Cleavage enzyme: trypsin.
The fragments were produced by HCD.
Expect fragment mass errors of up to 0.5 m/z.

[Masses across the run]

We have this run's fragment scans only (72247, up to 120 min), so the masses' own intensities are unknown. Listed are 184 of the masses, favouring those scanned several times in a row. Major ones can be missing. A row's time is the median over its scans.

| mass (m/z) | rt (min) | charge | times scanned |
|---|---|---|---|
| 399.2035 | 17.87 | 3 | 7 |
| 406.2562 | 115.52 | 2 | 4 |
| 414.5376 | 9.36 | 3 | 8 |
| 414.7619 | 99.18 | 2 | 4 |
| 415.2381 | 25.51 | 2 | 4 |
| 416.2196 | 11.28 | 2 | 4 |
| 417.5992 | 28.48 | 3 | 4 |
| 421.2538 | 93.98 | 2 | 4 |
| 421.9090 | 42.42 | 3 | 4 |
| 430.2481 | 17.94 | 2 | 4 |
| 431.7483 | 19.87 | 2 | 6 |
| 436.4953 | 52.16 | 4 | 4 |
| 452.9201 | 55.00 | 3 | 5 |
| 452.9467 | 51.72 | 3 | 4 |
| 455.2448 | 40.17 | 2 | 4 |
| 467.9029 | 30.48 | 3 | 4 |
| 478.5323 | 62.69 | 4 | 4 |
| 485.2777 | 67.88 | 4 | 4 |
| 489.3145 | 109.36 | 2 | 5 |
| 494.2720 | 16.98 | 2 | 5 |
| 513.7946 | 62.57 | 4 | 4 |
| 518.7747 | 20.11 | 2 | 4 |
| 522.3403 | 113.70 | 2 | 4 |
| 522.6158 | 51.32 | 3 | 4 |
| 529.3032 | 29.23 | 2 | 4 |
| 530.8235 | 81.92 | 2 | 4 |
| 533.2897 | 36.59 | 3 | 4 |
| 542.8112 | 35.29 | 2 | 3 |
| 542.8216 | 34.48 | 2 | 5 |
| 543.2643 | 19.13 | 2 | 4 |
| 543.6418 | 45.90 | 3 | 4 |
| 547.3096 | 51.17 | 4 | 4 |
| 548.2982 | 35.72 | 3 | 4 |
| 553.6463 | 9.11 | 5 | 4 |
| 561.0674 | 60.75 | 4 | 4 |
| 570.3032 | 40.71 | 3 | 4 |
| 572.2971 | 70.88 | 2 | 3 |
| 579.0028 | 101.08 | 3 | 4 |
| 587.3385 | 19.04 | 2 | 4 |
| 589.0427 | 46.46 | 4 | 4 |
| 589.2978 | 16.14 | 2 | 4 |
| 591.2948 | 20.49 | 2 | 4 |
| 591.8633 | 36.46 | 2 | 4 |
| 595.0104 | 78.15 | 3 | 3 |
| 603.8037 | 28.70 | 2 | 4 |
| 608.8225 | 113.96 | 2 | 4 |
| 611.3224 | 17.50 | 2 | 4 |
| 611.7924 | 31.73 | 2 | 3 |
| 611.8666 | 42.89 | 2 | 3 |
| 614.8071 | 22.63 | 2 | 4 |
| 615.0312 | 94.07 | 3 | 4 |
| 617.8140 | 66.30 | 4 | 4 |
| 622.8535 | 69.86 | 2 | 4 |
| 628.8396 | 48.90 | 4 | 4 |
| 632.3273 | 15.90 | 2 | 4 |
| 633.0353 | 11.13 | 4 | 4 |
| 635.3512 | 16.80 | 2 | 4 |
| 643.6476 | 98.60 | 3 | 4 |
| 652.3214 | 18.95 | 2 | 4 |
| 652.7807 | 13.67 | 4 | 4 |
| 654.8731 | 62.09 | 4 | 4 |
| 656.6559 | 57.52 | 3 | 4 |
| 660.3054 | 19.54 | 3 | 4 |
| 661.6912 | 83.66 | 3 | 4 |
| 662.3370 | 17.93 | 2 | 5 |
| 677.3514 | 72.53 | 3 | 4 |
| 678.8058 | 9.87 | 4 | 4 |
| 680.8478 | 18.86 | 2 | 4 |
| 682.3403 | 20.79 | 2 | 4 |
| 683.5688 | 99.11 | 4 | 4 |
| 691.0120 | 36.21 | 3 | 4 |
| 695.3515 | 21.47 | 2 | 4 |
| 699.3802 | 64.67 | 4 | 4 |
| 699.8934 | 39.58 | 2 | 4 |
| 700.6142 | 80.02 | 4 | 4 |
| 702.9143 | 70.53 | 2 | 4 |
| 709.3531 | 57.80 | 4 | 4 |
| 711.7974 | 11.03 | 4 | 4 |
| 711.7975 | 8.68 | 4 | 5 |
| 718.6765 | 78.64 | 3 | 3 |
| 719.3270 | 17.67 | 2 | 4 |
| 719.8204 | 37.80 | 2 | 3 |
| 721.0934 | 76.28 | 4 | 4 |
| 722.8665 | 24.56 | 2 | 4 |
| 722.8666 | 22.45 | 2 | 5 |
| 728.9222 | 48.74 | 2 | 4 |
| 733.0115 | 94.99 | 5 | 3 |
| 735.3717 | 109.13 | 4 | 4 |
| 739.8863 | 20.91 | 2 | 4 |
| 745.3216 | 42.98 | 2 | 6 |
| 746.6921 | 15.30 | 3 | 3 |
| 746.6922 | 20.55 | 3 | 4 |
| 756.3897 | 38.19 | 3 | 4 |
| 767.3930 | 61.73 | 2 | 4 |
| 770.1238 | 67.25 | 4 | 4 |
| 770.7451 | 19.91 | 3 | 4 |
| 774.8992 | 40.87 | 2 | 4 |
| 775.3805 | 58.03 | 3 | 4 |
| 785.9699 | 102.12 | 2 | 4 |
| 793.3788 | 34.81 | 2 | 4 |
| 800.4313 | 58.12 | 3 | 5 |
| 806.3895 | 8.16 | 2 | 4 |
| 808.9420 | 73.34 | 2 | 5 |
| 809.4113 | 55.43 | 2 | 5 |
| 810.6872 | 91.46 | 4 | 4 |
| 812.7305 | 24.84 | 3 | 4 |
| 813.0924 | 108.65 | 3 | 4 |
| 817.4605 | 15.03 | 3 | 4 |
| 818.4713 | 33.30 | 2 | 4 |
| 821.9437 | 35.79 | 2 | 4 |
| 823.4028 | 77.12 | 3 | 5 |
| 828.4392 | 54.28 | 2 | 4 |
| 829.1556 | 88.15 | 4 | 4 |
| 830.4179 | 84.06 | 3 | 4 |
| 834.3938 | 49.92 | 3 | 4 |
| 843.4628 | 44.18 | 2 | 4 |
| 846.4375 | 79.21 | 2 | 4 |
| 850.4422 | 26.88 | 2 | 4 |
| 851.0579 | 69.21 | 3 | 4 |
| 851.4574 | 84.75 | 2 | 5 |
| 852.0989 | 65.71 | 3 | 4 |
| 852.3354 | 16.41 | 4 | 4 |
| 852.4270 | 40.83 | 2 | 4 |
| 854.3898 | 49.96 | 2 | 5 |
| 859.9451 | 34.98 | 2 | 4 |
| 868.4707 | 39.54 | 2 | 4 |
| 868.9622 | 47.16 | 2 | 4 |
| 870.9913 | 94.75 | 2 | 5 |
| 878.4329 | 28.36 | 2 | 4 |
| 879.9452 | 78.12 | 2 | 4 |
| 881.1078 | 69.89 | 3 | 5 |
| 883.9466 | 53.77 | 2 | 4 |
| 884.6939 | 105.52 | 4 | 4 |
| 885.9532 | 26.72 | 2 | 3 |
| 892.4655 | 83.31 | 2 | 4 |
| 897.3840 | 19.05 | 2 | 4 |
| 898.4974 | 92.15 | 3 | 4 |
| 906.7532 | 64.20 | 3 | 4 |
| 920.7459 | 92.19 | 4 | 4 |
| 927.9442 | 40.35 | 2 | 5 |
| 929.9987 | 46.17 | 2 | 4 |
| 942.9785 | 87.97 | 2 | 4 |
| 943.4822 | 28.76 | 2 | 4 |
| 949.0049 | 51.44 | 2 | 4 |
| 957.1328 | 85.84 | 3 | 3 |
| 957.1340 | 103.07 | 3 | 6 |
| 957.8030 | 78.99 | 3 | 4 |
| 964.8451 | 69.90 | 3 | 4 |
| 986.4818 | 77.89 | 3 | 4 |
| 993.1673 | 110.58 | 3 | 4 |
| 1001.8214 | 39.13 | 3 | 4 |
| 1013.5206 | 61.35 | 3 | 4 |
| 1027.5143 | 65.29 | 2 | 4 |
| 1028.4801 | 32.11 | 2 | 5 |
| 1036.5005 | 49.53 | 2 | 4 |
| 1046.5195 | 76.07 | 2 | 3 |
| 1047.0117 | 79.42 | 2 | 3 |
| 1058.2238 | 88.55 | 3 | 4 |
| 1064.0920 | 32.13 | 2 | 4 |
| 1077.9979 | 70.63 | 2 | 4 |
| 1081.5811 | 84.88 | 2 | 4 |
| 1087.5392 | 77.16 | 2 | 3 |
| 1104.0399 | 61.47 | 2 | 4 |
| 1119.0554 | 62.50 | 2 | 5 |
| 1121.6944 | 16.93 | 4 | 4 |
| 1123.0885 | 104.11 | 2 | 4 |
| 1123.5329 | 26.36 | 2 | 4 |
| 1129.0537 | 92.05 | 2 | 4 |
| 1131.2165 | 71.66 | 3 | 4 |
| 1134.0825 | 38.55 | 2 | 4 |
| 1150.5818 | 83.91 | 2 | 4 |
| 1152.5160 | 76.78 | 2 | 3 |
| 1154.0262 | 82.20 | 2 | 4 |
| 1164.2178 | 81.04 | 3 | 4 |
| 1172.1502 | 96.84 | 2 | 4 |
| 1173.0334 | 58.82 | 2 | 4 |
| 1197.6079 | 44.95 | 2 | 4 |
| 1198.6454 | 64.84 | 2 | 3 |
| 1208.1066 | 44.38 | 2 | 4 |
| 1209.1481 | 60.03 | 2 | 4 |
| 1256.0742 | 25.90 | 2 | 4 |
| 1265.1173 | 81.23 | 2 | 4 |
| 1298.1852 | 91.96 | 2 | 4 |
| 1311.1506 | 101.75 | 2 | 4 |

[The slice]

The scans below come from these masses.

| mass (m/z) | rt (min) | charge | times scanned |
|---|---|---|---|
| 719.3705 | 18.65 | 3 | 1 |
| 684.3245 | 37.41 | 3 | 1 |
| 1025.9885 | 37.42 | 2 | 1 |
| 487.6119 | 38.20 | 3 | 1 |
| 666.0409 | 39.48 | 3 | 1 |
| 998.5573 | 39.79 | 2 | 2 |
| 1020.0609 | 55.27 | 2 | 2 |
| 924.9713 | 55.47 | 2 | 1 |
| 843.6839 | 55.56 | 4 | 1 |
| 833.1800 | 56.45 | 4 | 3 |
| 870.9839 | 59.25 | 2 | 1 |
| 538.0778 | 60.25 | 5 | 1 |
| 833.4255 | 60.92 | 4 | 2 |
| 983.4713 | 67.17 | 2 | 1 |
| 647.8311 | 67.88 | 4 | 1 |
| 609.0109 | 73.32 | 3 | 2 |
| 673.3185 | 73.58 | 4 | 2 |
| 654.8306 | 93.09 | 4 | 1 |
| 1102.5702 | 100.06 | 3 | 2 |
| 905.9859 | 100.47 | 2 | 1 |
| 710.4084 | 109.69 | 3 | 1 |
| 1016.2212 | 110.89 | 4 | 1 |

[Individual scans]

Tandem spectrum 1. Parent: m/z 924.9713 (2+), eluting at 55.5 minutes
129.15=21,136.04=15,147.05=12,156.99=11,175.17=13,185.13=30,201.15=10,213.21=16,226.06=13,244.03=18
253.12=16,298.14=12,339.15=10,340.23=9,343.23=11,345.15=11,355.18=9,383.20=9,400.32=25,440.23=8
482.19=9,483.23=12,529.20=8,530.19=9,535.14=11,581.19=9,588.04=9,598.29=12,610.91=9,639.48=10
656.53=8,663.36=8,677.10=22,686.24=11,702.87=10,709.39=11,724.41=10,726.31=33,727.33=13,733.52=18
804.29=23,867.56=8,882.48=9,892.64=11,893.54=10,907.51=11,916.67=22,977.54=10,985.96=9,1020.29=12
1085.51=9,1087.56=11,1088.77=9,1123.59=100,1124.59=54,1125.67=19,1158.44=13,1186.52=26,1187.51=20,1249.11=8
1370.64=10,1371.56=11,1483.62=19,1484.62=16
Marked peaks: none
Interpretation: no reliable match

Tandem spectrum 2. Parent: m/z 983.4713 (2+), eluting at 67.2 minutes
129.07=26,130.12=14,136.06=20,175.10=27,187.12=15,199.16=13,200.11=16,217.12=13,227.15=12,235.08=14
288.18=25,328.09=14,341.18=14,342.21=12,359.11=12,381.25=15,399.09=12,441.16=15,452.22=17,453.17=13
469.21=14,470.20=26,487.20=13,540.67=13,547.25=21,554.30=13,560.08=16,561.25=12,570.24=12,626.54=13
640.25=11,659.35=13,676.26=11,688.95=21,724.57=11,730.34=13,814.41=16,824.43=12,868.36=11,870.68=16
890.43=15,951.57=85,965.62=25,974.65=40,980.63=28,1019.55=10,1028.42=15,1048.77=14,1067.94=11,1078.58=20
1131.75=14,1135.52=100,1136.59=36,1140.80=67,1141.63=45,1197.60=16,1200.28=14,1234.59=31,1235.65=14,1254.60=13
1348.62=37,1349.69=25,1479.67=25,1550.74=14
Marked peaks:
- y1 +R, 175.10
- y4 +SWV, 547.25
- y5 +E, 676.26
- y7 +TL, 890.43
- y9 +ST, 1078.58
- y10 +G, 1135.52
- y11 +V, 1234.59
- y12 +N, 1348.62
- y13 +M, 1479.67
- y14 +A, 1550.74
- b2 +QA, 200.11
- b5 +SEA, 487.20
- y5-17, 659.35
- b4-17, 399.09
- b5-18, 469.21
- b5-17, 470.20
- b8-17, 814.41
- p-18^2+, 974.65
- y10 iso1, 1136.59
- y11 iso1, 1235.65
- y12 iso1, 1349.69
Interpretation: QASEAMNVGSTTLESWVR (very high, 99%)

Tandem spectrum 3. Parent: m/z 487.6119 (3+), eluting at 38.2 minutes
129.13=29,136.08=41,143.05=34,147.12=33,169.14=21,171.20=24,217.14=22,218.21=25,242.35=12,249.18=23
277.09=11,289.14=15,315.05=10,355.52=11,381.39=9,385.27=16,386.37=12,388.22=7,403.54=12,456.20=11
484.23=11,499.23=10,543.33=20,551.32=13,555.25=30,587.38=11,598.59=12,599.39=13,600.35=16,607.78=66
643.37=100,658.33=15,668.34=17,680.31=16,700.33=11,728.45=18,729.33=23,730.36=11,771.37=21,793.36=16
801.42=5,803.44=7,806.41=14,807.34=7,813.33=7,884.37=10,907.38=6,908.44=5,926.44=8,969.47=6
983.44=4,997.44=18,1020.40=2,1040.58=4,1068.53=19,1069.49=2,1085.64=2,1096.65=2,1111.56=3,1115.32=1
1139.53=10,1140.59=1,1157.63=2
Marked peaks:
- y1 +K, 147.12
- y3 +LQ, 388.22
- y4 +Y, 551.32
- y5 +E, 680.31
- y6 +L, 793.36
- b2^2+ +QR, 143.05
- b4 +QA, 484.23
- b5 +A, 555.25
- b6 +I, 668.34
- a3, 385.27
- a4 or b8^2+, 456.20
- imm Y, 136.08
Interpretation: QRQAAILEYLQK (very high, 98%)

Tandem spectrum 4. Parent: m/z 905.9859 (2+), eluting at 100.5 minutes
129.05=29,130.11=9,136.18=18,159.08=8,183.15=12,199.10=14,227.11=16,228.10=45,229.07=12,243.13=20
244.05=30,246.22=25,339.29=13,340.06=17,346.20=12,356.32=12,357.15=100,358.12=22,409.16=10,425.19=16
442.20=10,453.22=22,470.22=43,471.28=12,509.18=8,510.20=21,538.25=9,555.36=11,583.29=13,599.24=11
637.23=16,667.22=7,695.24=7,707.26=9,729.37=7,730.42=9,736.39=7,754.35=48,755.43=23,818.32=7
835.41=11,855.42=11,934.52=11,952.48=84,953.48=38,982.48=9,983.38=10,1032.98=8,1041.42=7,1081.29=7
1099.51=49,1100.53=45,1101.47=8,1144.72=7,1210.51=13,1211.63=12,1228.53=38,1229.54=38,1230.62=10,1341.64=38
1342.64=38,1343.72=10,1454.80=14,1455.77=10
Marked peaks:
- y2 +KV, 246.22
- y3 +Y, 409.16
- y4 +T, 510.20
- y6 +PF, 754.35
- y7 +T, 855.42
- y8 +P, 952.48
- y9 +F, 1099.51
- y10 +E, 1228.53
- y11 +L, 1341.64
- y12 +L, 1454.80
- b2 +LN, 228.10
- b3 +E, 357.15
- b4 +L, 470.22
- b5 +L, 583.29
- y6-18, 736.39
- y8-18, 934.52
- y10-18, 1210.51
- b3-17, 340.06
- b4-17, 453.22
- b6-17, 695.24
- a4, 442.20
- a5, 555.36
- imm Y, 136.18
- b3 iso1, 358.12
- b4 iso1, 471.28
- y6 iso1, 755.43
- y8 iso1, 953.48
- y10-18 iso1, 1211.63
- y11 iso1, 1342.64
- y12 iso1, 1455.77
Interpretation: LNELLEFPTPFTYKV (very high, 99%)

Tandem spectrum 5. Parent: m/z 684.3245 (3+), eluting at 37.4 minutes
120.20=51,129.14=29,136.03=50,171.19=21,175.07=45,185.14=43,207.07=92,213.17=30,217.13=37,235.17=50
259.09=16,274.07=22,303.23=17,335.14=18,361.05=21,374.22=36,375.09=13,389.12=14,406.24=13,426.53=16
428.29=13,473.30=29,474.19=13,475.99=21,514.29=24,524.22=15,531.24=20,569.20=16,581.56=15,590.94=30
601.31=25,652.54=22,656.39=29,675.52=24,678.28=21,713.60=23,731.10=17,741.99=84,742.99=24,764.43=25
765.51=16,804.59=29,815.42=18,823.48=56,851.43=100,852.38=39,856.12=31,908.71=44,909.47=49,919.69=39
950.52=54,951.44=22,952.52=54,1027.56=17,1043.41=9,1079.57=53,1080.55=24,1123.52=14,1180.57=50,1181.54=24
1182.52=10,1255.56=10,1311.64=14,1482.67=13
Marked peaks:
- y1 +R, 175.07
- y2 +K, 303.23
- y3 +A, 374.22
- y4 +V, 473.30
- y5 +Q, 601.31
- y6 +Y, 764.43
- y7 +S, 851.43
- y8 +V, 950.52
- y9 +E, 1079.57
- y10 +T, 1180.57
- y10^2+, 590.94
- y11 +M, 1311.64
- y11^2+, 656.39
- y12^2+ +N, 713.60
- y13 +G, 1482.67
- y13^2+, 741.99
- y14^2+ +Y, 823.48
- y16^2+ +GN, 908.71
- y17^2+ +S, 952.52
- b2 +FS, 235.17
- b4 +GN, 406.24
- b5 +Y, 569.20
- y9-18^2+, 531.24
- b2-18, 217.13
- b3-18, 274.07
- b4-17, 389.12
- a2, 207.07
- y8^2+ or y12^3+, 475.99
- p-18^3+, 678.28
- imm F, 120.20
- imm Y, 136.03
- y3 iso1, 375.09
- y6 iso1, 765.51
- y7 iso1, 852.38
- y8 iso1, 951.44
- y9 iso1, 1080.55
- y10 iso1, 1181.54
Interpretation: FSGNYGNMTEVSYQVAKR (very high, 99%)

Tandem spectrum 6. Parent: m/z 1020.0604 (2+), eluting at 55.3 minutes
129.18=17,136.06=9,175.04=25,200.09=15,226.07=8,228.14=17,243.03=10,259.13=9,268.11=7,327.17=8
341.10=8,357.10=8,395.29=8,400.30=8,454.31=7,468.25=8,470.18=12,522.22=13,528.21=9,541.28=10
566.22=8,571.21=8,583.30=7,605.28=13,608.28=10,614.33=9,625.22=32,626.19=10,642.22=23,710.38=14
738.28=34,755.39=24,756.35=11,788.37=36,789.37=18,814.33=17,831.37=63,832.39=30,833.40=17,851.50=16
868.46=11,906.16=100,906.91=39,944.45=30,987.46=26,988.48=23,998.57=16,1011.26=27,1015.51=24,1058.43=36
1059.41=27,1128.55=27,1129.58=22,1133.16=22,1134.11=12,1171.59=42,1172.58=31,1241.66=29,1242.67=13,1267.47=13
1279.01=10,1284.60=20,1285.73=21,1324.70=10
Marked peaks:
- y5, 605.28
- y7 +PE, 831.37
- y9 +GV, 987.46
- y10 +A, 1058.43
- y11 +I, 1171.59
- y12 +I, 1284.60
- b4, 400.30
- b5 +Q, 528.21
- b6 +N, 642.22
- b7 +L, 755.39
- b8 +I, 868.46
- y2-18, 200.09
- y7-17, 814.33
- b3-18, 268.11
- b6-17, 625.22
- b7-17, 738.28
- b8-17, 851.50
- a6, 614.33
- p-18^2+, 1011.26
- b6-17 iso1, 626.19
- b7 iso1, 756.35
- y7 iso1, 832.39
- y10 iso1, 1059.41
- y11 iso1, 1172.58
Interpretation: ITANQNLIIAGVPESEK[+43.0058]AK (moderate, 80%)

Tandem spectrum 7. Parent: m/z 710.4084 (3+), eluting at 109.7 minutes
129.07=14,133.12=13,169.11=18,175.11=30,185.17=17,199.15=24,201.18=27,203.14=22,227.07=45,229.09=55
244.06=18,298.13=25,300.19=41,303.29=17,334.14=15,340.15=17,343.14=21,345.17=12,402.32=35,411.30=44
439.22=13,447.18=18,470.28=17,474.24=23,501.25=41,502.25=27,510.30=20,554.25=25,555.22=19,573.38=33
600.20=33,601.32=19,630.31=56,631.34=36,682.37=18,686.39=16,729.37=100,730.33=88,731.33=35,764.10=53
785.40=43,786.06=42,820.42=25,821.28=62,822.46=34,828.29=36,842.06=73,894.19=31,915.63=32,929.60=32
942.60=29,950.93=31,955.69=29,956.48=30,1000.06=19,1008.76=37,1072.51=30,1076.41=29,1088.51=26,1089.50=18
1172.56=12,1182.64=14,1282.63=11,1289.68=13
Marked peaks:
- y1 +R, 175.11
- y3 +VA, 345.17
- y4 +E, 474.24
- y5 +V, 573.38
- y6 +I, 686.39
- y14^2+, 785.40
- y15^2+ +L, 842.06
- y16^2+ +F, 915.63
- y17^2+ +A, 950.93
- y18^2+ +D, 1008.76
- b2 +LD, 229.09
- b3 +A, 300.19
- b4 +F, 447.18
- b15^2+, 828.29
- a2, 201.18
Interpretation: LDAFLASIRDVAK[+43.0058]IVEVAR (moderate, 70%)

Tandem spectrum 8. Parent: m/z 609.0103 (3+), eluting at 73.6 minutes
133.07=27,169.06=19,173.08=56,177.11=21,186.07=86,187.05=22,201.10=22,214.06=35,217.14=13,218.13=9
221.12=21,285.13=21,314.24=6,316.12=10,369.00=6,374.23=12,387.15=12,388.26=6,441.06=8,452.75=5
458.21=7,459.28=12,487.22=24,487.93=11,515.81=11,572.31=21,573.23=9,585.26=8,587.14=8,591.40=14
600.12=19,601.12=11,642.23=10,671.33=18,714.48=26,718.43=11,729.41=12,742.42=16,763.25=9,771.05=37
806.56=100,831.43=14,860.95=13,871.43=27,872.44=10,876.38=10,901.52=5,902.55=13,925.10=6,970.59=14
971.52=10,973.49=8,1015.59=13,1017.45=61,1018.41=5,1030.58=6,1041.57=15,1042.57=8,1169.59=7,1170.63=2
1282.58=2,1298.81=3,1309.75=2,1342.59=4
Marked peaks:
- y2 +AK, 218.13
- y4 +AK[+42.0106], 459.28
- y5 +L, 572.31
- y6 +V, 671.33
- y7 +A, 742.42
- y8 +E, 871.43
- y9 +V, 970.59
- y10 +A, 1041.57
- y11 +Q, 1169.59
- y11^2+, 585.26
- y12 +E, 1298.81
- y13^2+ +E, 714.48
- y14^2+ +L, 771.05
- y15^2+ +A, 806.56
- b2 +NV, 214.06
- b3 +A, 285.13
- y2-17, 201.10
- a2, 186.07
- b16-17^2+ or b16-18^2+, 831.43
- y5 iso1, 573.23
- y8 iso1, 872.44
- y9 iso1, 971.52
- y10 iso1, 1042.57
- y11 iso1, 1170.63
Interpretation: NVALEEQAVEAVLAK[+42.0106]AK (low, 55%)

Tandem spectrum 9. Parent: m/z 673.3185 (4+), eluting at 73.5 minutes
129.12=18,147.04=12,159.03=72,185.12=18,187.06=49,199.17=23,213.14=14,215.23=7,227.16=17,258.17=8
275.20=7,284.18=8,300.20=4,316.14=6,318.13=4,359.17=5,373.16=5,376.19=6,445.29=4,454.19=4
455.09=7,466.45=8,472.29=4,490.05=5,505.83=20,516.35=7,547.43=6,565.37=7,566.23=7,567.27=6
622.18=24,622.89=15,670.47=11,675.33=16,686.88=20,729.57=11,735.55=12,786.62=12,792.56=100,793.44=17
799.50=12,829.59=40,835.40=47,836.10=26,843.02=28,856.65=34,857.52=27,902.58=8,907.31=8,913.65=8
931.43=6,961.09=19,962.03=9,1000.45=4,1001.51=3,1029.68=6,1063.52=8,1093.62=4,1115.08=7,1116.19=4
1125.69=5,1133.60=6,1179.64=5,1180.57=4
Marked peaks:
- y1 +K, 147.04
- y2 +Q, 275.20
- y3 +T, 376.19
- y6 +RLF, 792.56
- y8^2+ +AF, 505.83
- y9 +D, 1125.69
- y11^2+ +TL, 670.47
- y13^2+ +EE, 799.50
- y14^2+ +S, 843.02
- y16^2+ +HV, 961.09
- y17^2+ +H, 1029.68
- y17^3+, 686.88
- y21^3+, 835.40
- b2 +DA, 187.06
- b3 +E, 316.14
- b4 +G, 373.16
- b8, 907.31
- b8^2+, 454.19
- b10 +VS, 1093.62
- b10^2+, 547.43
- y1-18, 129.12
- y2-17, 258.17
- y3-17, 359.17
- y21-18^3+, 829.59
- a2, 159.03
- y6 iso1, 793.44
Interpretation: DAEGMEHHVSEETLDAFRLFTQK (very high, 99%)

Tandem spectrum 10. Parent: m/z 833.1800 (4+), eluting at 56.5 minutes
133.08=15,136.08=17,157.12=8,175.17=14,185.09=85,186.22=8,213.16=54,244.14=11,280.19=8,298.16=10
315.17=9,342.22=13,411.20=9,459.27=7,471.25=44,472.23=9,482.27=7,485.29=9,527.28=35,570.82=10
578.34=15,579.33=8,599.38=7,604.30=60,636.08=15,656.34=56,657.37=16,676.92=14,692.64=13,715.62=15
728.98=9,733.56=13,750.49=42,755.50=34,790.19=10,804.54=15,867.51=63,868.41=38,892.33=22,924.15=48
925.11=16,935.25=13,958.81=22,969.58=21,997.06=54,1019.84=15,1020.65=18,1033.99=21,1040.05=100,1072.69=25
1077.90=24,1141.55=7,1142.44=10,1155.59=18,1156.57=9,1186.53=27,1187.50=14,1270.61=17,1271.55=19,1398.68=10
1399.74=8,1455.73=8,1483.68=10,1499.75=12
Marked peaks:
- y1 +R, 175.17
- y4 +PAK, 471.25
- y5 +Q, 599.38
- y6 +G, 656.34
- y7 +V, 755.50
- y9 +TL, 969.58
- y9^2+, 485.29
- y11 +GE, 1155.59
- y11^2+, 578.34
- y12 +D, 1270.61
- y12^2+, 636.08
- y13 +Q, 1398.68
- y14 +T, 1499.75
- y14^2+, 750.49
- y16^2+ +AY, 867.51
- y17^2+ +I, 924.15
- y20^2+ +PSI, 1072.69
- y20^3+, 715.62
- y25^3+, 892.33
- y26^3+ +E, 935.25
- y27^3+ +A, 958.81
- y28^3+ +N, 997.06
- y29^3+ +E, 1040.05
- y30^3+ +L, 1077.90
- b2 +VL, 213.16
- b3 +E, 342.22
- b5 +NA, 527.28
- b11, 1186.53
- b14 +PSI, 1483.68
- y1-18, 157.12
- a2, 185.09
- a14, 1455.73
- imm Y, 136.08
- y4 iso1, 472.23
- y6 iso1, 657.37
- y11 iso1, 1156.57
- b11 iso1, 1187.50
- y13 iso1, 1399.74
Interpretation: VLENAEGDRTTPSIIAYTQDGETLVGQPAKR (very high, 99%)

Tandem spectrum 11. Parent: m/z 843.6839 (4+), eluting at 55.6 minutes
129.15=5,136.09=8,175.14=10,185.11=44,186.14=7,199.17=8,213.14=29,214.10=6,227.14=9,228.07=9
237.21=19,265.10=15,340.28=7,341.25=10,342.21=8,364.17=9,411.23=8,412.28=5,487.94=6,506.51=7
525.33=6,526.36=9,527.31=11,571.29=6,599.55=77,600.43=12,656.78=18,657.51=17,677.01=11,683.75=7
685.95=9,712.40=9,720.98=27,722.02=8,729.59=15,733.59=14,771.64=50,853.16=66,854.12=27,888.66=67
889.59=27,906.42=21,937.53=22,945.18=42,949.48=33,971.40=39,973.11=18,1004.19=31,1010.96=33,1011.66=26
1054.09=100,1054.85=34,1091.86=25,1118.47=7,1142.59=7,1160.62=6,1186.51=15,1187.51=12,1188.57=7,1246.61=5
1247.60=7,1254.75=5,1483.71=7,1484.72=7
Marked peaks: none
Interpretation: no peptide assigned

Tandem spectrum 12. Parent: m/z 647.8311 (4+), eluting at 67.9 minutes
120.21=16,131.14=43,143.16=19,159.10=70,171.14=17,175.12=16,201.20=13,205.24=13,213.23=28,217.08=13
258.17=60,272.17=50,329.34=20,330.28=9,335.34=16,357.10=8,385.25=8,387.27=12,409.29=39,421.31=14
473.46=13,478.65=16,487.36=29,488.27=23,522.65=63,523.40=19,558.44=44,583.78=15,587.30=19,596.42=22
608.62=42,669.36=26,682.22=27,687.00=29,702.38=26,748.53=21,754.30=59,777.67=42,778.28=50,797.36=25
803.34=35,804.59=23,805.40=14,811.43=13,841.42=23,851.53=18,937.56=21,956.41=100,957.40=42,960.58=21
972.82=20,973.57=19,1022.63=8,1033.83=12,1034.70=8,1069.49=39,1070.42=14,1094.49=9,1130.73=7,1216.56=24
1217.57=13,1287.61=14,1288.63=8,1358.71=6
Marked peaks:
- y1 +R, 175.12
- y2 +P, 272.17
- y3 +H, 409.29
- y3^2+, 205.24
- y5 +FL, 669.36
- y5^2+, 335.34
- y7 +GD, 841.42
- y7^2+, 421.31
- y8 +D, 956.41
- y9 +L, 1069.49
- y10 +F, 1216.56
- y11 +A, 1287.61
- y12 +A, 1358.71
- y13^2+ +H, 748.53
- y16^2+ +HQL, 937.56
- y18^2+ +VA, 1022.63
- y18^3+, 682.22
- y20^2+ +SE, 1130.73
- y20^3+, 754.30
- y21^3+ +A, 777.67
- b2 +SA, 159.10
- b3 +V, 258.17
- b14^2+, 687.00
- b19^2+, 960.58
- a2, 131.14
- imm F, 120.21
- y8 iso1, 957.40
- y9 iso1, 1070.42
- y10 iso1, 1217.57
- y11 iso1, 1288.63
Interpretation: SAVASEVAHQLHAAFLDGDFLHPR (very high, 99%)

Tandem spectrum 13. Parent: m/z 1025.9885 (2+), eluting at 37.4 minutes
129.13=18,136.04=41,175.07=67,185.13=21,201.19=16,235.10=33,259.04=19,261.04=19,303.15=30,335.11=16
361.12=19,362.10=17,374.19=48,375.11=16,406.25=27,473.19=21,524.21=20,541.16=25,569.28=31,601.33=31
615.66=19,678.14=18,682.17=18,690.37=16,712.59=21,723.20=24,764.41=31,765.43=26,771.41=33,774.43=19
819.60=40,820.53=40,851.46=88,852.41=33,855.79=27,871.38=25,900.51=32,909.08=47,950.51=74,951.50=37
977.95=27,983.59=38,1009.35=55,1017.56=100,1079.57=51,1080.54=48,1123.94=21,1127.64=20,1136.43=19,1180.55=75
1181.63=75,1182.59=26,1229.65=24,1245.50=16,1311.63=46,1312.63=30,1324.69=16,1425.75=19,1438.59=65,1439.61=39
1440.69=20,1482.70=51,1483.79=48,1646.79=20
The same neutral mass as scan 5, in a different charge state and at about the same time. Shared peaks include scan 5's y6, y7, y8, y9, y10, y11, y13 and y16^2+.
Marked peaks:
- y1 +R, 175.07
- y2 +K, 303.15
- y3 +A, 374.19
- y4 +V, 473.19
- y5 +Q, 601.33
- y6 +Y, 764.41
- y7 +S, 851.46
- y8 +V, 950.51
- y9 +E, 1079.57
- y10 +T, 1180.55
- y11 +M, 1311.63
- y12 +N, 1425.75
- y13 +G, 1482.70
- y16^2+ +GNY, 909.08
- b2 +FS, 235.10
- b4 +GN, 406.25
- b5 +Y, 569.28
- b8 +GNM, 871.38
- b7-17, 723.20
- a5, 541.16
- imm Y, 136.04
- y3 iso1, 375.11
- y7 iso1, 852.41
- y8 iso1, 951.50
- y11 iso1, 1312.63
- y13 iso1, 1483.79
Interpretation: FSGNYGNMTEVSYQVAKR (very high, 99%)

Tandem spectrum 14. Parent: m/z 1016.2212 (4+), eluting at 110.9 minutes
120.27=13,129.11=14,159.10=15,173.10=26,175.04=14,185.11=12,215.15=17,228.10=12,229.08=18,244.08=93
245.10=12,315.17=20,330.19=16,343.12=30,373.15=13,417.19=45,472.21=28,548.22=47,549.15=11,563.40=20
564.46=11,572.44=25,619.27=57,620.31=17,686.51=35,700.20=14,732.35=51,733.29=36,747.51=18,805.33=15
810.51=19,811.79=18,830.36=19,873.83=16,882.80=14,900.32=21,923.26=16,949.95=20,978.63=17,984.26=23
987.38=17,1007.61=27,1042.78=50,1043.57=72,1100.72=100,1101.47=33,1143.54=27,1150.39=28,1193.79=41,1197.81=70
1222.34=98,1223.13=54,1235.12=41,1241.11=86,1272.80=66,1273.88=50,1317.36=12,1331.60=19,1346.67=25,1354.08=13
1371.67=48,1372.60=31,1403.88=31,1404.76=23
Marked peaks:
- y1 +R, 175.04
- y4 +GQG, 417.19
- y5 +M, 548.22
- y6 +A, 619.27
- y7 +L, 732.35
- y9 +FV, 978.63
- y15^2+, 747.51
- y16^2+ +E, 811.79
- y18^2+ +EF, 949.95
- y20^2+ +GE, 1042.78
- y21^2+ +D, 1100.72
- y22^2+ +V, 1150.39
- y23^2+ +S, 1193.79
- y24^2+ +G, 1222.34
- y25^2+ +T, 1272.80
- y27^2+ +DF, 1403.88
- y29^3+ +TI, 1007.61
- y34^3+, 1197.81
- b2 +DG, 173.10
- b3 +A, 244.08
- b4 +V, 343.12
- b5 +E, 472.21
- b11, 1143.54
- b11^2+, 572.44
- b13 +ID, 1371.67
- b13^2+, 686.51
- b15^2+ +FT, 810.51
- b36^3+, 1235.12
- y2-17, 215.15
- a4, 315.17
- y5 iso1, 549.15
- y6 iso1, 620.31
- b13 iso1, 1372.60
Interpretation: DGAVEAEDRVTIDFTGSVDGEEFEGGKASDFVLAMGQGR (very high, 99%)

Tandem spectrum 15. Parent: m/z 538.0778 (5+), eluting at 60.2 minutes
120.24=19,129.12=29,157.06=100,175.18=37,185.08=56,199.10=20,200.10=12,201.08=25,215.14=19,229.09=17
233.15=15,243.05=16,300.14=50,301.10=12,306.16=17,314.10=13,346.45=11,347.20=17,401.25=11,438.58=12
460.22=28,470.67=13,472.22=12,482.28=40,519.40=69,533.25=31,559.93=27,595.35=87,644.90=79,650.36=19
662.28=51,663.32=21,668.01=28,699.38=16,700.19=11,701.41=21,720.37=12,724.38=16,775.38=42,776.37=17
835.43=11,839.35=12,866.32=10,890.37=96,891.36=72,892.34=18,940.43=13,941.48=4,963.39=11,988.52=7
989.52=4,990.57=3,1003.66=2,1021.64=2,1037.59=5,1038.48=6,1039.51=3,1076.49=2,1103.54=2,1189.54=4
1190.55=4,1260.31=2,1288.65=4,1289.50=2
Marked peaks:
- y1 +R, 175.18
- y3 +LL, 401.25
- y3^2+, 201.08
- y5 +WH, 724.38
- y6 +D, 839.35
- y7 +T, 940.43
- y7^2+, 470.67
- y8 +P, 1037.59
- y8^2+, 519.40
- b6, 720.37
- b7^2+ +R, 438.58
- b9^2+ +LE, 559.93
- b10 +A, 1189.54
- b10^2+, 595.35
- b11 +V, 1288.65
- b11^2+, 644.90
- b12^2+ +I, 701.41
- b13^2+ +F, 775.38
- y1-18, 157.06
- b2-18, 185.08
- imm F, 120.24
- y7 iso1, 941.48
- b11 iso1, 1289.50
Interpretation: MAHQHDRLEAVIFTPTDWHLLR (very high, 99%)

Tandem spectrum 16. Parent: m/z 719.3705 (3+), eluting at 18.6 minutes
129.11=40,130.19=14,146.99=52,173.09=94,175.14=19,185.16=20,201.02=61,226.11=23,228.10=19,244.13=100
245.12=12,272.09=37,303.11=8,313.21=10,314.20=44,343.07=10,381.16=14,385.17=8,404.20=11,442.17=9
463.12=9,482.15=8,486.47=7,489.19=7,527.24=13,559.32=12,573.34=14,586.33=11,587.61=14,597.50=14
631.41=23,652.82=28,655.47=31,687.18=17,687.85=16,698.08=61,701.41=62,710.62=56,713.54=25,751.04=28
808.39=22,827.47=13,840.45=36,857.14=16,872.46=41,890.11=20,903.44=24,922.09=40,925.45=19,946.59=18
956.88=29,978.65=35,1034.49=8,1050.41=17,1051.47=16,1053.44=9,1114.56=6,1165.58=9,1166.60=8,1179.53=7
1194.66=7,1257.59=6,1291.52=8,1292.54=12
Marked peaks:
- y1 +K, 146.99
- y2 +P, 244.13
- y3 +H, 381.16
- y7, 925.45
- y7^2+, 463.12
- y8 +K, 1053.44
- y8^2+, 527.24
- y12^2+, 751.04
- y13^2+ +D, 808.39
- y14^2+ +K, 872.46
- y15^2+ +V, 922.09
- y16^2+ +L, 978.65
- y16^3+, 652.82
- b2 +SI, 201.02
- b3 +L, 314.20
- b16^2+, 956.88
- y1-18, 129.11
- y2-18, 226.11
- a2, 173.09
- a4, 385.17
- p-18^3+, 713.54
Interpretation: SILVKDTQAM[+15.9949]KEMHFHPK (very high, 98%)

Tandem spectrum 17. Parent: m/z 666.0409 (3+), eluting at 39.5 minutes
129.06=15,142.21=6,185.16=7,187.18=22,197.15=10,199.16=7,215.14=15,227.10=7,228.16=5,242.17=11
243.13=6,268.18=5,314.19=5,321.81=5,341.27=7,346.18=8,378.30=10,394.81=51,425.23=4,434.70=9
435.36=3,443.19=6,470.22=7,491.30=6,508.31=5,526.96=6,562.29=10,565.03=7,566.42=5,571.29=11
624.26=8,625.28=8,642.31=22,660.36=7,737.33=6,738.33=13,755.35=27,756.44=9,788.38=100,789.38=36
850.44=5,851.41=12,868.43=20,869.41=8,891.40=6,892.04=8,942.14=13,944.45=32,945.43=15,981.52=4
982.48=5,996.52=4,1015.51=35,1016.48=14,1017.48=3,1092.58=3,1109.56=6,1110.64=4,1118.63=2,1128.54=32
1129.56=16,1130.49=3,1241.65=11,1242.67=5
Marked peaks:
- y3 +KAK, 346.18
- y5 +SE, 562.29
- y7 +PE, 788.38
- y7^2+, 394.81
- y9 +GV, 944.45
- y10 +A, 1015.51
- y10^2+, 508.31
- y11 +I, 1128.54
- y12 +I, 1241.65
- y16^3+, 571.29
- y17^2+ +A, 891.40
- y18^2+ +T, 942.14
- b2 +IT, 215.14
- b6, 642.31
- b7 +L, 755.35
- b7^2+, 378.30
- b8 +I, 868.43
- b8^2+, 434.70
- b9 +I, 981.52
- b9^2+, 491.30
- b11 +AG, 1109.56
- y1-18, 129.06
- b2-18, 197.15
- b3-18, 268.18
- b6-18, 624.26
- b6-17, 625.28
- b7-18, 737.33
- b7-17, 738.33
- b8-18, 850.44
- b8-17, 851.41
- b11-17, 1092.58
- a2, 187.18
- b7 iso1, 756.44
- y7 iso1, 789.38
- y9 iso1, 945.43
- y10 iso1, 1016.48
- b11 iso1, 1110.64
- y11 iso1, 1129.56
- y12 iso1, 1242.67
Interpretation: ITANQNLIIAGVPESEKAK (very high, 99%)

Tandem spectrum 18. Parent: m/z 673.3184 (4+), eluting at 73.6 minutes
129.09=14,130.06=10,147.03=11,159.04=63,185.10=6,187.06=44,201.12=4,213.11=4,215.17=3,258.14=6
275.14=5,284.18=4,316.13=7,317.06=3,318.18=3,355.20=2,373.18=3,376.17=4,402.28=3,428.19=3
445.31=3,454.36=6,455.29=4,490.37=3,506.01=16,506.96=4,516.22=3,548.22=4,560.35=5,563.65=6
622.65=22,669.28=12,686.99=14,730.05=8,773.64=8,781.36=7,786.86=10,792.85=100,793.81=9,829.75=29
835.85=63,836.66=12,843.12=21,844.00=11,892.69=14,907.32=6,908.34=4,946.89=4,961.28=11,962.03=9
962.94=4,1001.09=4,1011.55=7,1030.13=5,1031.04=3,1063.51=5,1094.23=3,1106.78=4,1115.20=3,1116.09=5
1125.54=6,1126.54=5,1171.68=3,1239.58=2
Same precursor as scan 9 and at about the same time. Shared peaks include that scan's y2, y3, y8^2+, y9, y14^2+, y16^2+, y17^3+ and y21^3+.
Marked peaks:
- y1 +K, 147.03
- y2 +Q, 275.14
- y3 +T, 376.17
- y8^2+, 506.01
- y9 +D, 1125.54
- y14^2+, 843.12
- y15^2+ +V, 892.69
- y16^2+ +H, 961.28
- y17^3+ +H, 686.99
- y18^2+ +E, 1094.23
- y18^3+, 730.05
- y19^3+ +M, 773.64
- y21^3+ +EG, 835.85
- b2 +DA, 187.06
- b3 +E, 316.13
- b4 +G, 373.18
- b8, 907.32
- b8^2+, 454.36
- y1-18, 129.09
- y2-17, 258.14
- b4-18, 355.20
- a2, 159.04
- y20^3+ or y6, 792.85
- y21-18^3+ or y21-17^3+, 829.75
- y9 iso1, 1126.54
Interpretation: DAEGMEHHVSEETLDAFRLFTQK (very high, 99%)

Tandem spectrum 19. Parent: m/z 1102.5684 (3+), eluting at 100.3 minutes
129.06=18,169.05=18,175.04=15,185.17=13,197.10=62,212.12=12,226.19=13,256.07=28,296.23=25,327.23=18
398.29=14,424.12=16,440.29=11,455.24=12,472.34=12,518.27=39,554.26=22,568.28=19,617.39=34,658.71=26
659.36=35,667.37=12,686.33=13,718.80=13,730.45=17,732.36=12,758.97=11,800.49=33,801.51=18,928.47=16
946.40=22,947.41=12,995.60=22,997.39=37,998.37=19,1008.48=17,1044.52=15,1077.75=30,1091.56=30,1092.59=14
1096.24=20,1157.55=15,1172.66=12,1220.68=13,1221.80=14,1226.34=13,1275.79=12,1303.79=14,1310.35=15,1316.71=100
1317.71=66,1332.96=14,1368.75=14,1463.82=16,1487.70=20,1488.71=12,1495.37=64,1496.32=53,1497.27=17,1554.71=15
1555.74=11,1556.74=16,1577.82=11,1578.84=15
Marked peaks:
- y1 +R, 175.04
- y4 +LLA, 472.34
- y8, 800.49
- y10 +YQ, 1091.56
- y12 +PQ, 1316.71
- y12^2+, 659.36
- y13 +F, 1463.82
- y13^2+, 732.36
- y14 +N, 1577.82
- b8, 946.40
- b10 +PN, 1157.55
- b13^2+ +PDF, 758.97
- b17^2+, 995.60
- y4-17, 455.24
- y5-17, 568.28
- y9 or b8-18, 928.47
- y8 iso1, 801.51
- b8 iso1, 947.41
- y10 iso1, 1092.59
Interpretation: FLDEKGQQPNPDFVLNFPQYQGASILLAR (high, 90%)

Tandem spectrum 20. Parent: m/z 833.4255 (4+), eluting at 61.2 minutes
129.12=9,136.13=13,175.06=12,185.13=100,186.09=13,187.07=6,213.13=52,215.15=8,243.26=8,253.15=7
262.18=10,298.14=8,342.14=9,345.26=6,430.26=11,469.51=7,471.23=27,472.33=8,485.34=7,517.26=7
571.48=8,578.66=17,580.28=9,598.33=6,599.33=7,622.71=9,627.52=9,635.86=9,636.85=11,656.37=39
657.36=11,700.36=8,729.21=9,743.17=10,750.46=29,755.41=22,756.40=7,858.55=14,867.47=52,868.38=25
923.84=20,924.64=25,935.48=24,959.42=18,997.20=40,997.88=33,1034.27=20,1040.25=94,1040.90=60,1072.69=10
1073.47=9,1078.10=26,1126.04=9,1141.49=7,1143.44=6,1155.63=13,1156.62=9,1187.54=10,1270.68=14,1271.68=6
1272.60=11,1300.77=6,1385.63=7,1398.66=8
Compared with scan 10, the neutral mass is about 0.98 Da heavier. Shared peaks include scan 10's y14^2+, y16^2+, y17^2+, y20^2+, y26^3+, y28^3+, y29^3+ and y30^3+.
Marked peaks:
- y1 +R, 175.06
- y4 +PAK, 471.23
- y5 +Q, 599.33
- y6 +G, 656.37
- y7 +V, 755.41
- y9^2+ +TL, 485.34
- y11 +GE, 1155.63
- y12 +D, 1270.68
- y12^2+, 635.86
- y13 +Q, 1398.66
- y13^2+, 700.36
- y14^2+ +T, 750.46
- y16^2+ +AY, 867.47
- y17^2+ +I, 923.84
- y20^2+ +PSI, 1072.69
- y26^3+, 935.48
- y28^3+ +N[+0.9840]A, 997.20
- y29^3+ +E, 1040.25
- y30^3+ +L, 1078.10
- b2 +VL, 213.13
- b3 +E, 342.14
- b11, 1187.54
- y16-18^2+, 858.55
- a2, 185.13
- y16^3+ or y11^2+, 578.66
- b14^2+ or y21-18^3+, 743.17
- imm Y, 136.13
- y4 iso1, 472.33
- y7 iso1, 756.40
- y11 iso1, 1156.62
- y12 iso1, 1271.68
Interpretation: VLEN[+0.9840]AEGDRTTPSIIAYTQDGETLVGQPAKR (moderate, 80%) / VLENAEGDR[+0.9840]TTPSIIAYTQDGETLVGQPAKR (very low, 5%)
Same sequence; the site is what is uncertain.

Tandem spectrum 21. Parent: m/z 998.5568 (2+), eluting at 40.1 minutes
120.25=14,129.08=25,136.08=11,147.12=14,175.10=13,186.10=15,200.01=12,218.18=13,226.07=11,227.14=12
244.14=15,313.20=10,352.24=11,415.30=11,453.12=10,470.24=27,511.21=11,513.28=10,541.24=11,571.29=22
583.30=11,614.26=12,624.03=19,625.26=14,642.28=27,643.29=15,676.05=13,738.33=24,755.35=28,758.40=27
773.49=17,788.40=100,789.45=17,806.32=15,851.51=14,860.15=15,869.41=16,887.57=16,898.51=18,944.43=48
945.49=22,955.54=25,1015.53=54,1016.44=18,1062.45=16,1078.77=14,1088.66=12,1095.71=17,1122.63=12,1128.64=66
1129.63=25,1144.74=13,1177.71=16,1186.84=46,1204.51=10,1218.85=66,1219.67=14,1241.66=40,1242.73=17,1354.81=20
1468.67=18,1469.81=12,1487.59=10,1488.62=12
Same neutral mass as scan 17, in a different charge state. Shared peaks include that scan's b6, b7, y7, y9, y10, y11 and y12.
Marked peaks:
- y1 +K, 147.12
- y2 +A, 218.18
- y7, 788.40
- y8 +V, 887.57
- y9 +G, 944.43
- y10 +A, 1015.53
- y11 +I, 1128.64
- y12 +I, 1241.66
- y13 +L, 1354.81
- y14 +N, 1468.67
- b6, 642.28
- b7 +L, 755.35
- y1-18, 129.08
- y2-18, 200.01
- y8-18, 869.41
- b5-17, 511.21
- b7-17, 738.33
- b8-17, 851.51
- a6, 614.26
- b6 iso1, 643.29
- y7 iso1, 789.45
- y9 iso1, 945.49
- y10 iso1, 1016.44
- y11 iso1, 1129.63
- y12 iso1, 1242.73
- y14 iso1, 1469.81
Interpretation: ITANQNLIIAGVPESEKAK (very high, 99%)

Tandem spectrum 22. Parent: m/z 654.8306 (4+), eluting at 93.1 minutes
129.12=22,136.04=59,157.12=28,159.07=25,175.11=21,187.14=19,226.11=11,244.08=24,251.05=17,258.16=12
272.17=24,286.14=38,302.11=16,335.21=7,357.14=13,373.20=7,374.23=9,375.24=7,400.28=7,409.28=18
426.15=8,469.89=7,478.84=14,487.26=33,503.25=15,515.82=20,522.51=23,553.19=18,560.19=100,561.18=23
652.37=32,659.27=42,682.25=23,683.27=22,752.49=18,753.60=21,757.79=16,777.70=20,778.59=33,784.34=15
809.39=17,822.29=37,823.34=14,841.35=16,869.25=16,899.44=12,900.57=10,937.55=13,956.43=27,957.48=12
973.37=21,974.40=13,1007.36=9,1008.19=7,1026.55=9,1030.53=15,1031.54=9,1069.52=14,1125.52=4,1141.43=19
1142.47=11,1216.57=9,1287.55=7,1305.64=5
Against scan 12, the neutral mass is about 28.00 Da heavier. Shared peaks include scan 12's y5^2+, y7, y8, y9, y10, y11, y16^2+ and y18^3+. Moved by the same mass: that scan's b2 to 187.14, b3 to 286.14.
Marked peaks:
- y1 +R, 175.11
- y2 +P, 272.17
- y3 +H, 409.28
- y5^2+ +FL, 335.21
- y6 +D, 784.34
- y7 +G, 841.35
- y8 +D, 956.43
- y8^2+, 478.84
- y9 +L, 1069.52
- y10 +F, 1216.57
- y11 +A, 1287.55
- y15^2+, 869.25
- y16^2+ +H, 937.55
- y17^2+ +A, 973.37
- y18^3+ +V, 682.25
- b2 +[+27.9949]-SA, 187.14
- b3 +V, 286.14
- b4 +A, 357.14
- y1-18, 157.12
- y5-17, 652.37
- b5-18, 426.15
- a2, 159.07
- a3, 258.16
- y8 iso1, 957.48
Interpretation: [+27.9949]-SAVASEVAHQLHAAFLDGDFLHPR (low, 60%) / S[+27.9949]AVASEVAHQLHAAFLDGDFLHPR (very low, 20%)
Same sequence; the site is what is uncertain.

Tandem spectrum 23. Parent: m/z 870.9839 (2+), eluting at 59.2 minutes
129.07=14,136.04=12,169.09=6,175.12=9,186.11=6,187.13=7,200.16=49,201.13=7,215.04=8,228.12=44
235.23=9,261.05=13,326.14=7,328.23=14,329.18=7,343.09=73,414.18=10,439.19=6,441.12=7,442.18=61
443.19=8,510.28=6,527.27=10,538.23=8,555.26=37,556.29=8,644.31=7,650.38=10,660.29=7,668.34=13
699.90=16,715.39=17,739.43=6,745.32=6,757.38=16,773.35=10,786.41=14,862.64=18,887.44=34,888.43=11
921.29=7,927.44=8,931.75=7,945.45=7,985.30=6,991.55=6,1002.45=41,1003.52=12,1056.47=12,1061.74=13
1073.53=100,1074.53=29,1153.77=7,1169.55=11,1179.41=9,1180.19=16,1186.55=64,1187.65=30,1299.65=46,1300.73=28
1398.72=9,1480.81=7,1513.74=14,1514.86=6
Marked peaks:
- y2 +NK, 261.05
- y6, 715.39
- y7 +A, 786.41
- y8 +T, 887.44
- y9 +D, 1002.45
- y10 +A, 1073.53
- y11 +I, 1186.55
- y12 +L, 1299.65
- y13 +V, 1398.72
- y13^2+, 699.90
- y14 +D, 1513.74
- y14^2+, 757.38
- b2 +NI, 228.12
- b3 +D, 343.09
- b4 +V, 442.18
- b5 +L, 555.26
- b6 +I, 668.34
- b7 +A, 739.43
- b14, 1480.81
- y1-18, 129.07
- y9-17, 985.30
- y10-17, 1056.47
- y11-17, 1169.55
- b3-17, 326.14
- b5-17, 538.23
- a2, 200.16
- a4, 414.18
- a5, 527.27
- a9, 927.44
- b6-18 or y12^2+, 650.38
- b4 iso1, 443.19
- b5 iso1, 556.29
- y8 iso1, 888.43
- y9 iso1, 1003.52
- y10 iso1, 1074.53
- y11 iso1, 1187.65
- y12 iso1, 1300.73
- y14 iso1, 1514.86
Interpretation: NIDVLIADTAGRLQNK (very high, 99%)

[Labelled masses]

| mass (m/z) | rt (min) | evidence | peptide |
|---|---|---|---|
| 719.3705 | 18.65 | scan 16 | SILVKDTQAM[+15.9949]KEMHFHPK |
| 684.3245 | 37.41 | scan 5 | FSGNYGNMTEVSYQVAKR |
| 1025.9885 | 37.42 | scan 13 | FSGNYGNMTEVSYQVAKR |
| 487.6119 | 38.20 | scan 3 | QRQAAILEYLQK |
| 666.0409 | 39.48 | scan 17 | ITANQNLIIAGVPESEKAK |
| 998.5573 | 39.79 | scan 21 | ITANQNLIIAGVPESEKAK |
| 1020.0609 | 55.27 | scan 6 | ITANQNLIIAGVPESEK[+43.0058]AK (uncertain) |
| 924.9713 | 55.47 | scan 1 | unassigned |
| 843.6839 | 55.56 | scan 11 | unassigned |
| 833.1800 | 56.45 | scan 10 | VLENAEGDRTTPSIIAYTQDGETLVGQPAKR |
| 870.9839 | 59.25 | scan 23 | NIDVLIADTAGRLQNK |
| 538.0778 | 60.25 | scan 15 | MAHQHDRLEAVIFTPTDWHLLR |
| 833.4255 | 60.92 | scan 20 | VLEN[+0.9840]AEGDRTTPSIIAYTQDGETLVGQPAKR (site uncertain) |
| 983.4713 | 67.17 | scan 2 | QASEAMNVGSTTLESWVR |
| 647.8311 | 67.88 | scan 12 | SAVASEVAHQLHAAFLDGDFLHPR |
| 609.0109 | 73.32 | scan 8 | NVALEEQAVEAVLAK[+42.0106]AK (uncertain) |
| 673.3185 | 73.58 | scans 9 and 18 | DAEGMEHHVSEETLDAFRLFTQK |
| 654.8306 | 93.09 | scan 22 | [+27.9949]-SAVASEVAHQLHAAFLDGDFLHPR (uncertain) |
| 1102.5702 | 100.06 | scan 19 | FLDEKGQQPNPDFVLNFPQYQGASILLAR |
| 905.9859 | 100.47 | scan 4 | LNELLEFPTPFTYKV |
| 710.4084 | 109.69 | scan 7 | LDAFLASIRDVAK[+43.0058]IVEVAR (uncertain) |
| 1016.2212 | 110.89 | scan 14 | DGAVEAEDRVTIDFTGSVDGEEFEGGKASDFVLAMGQGR |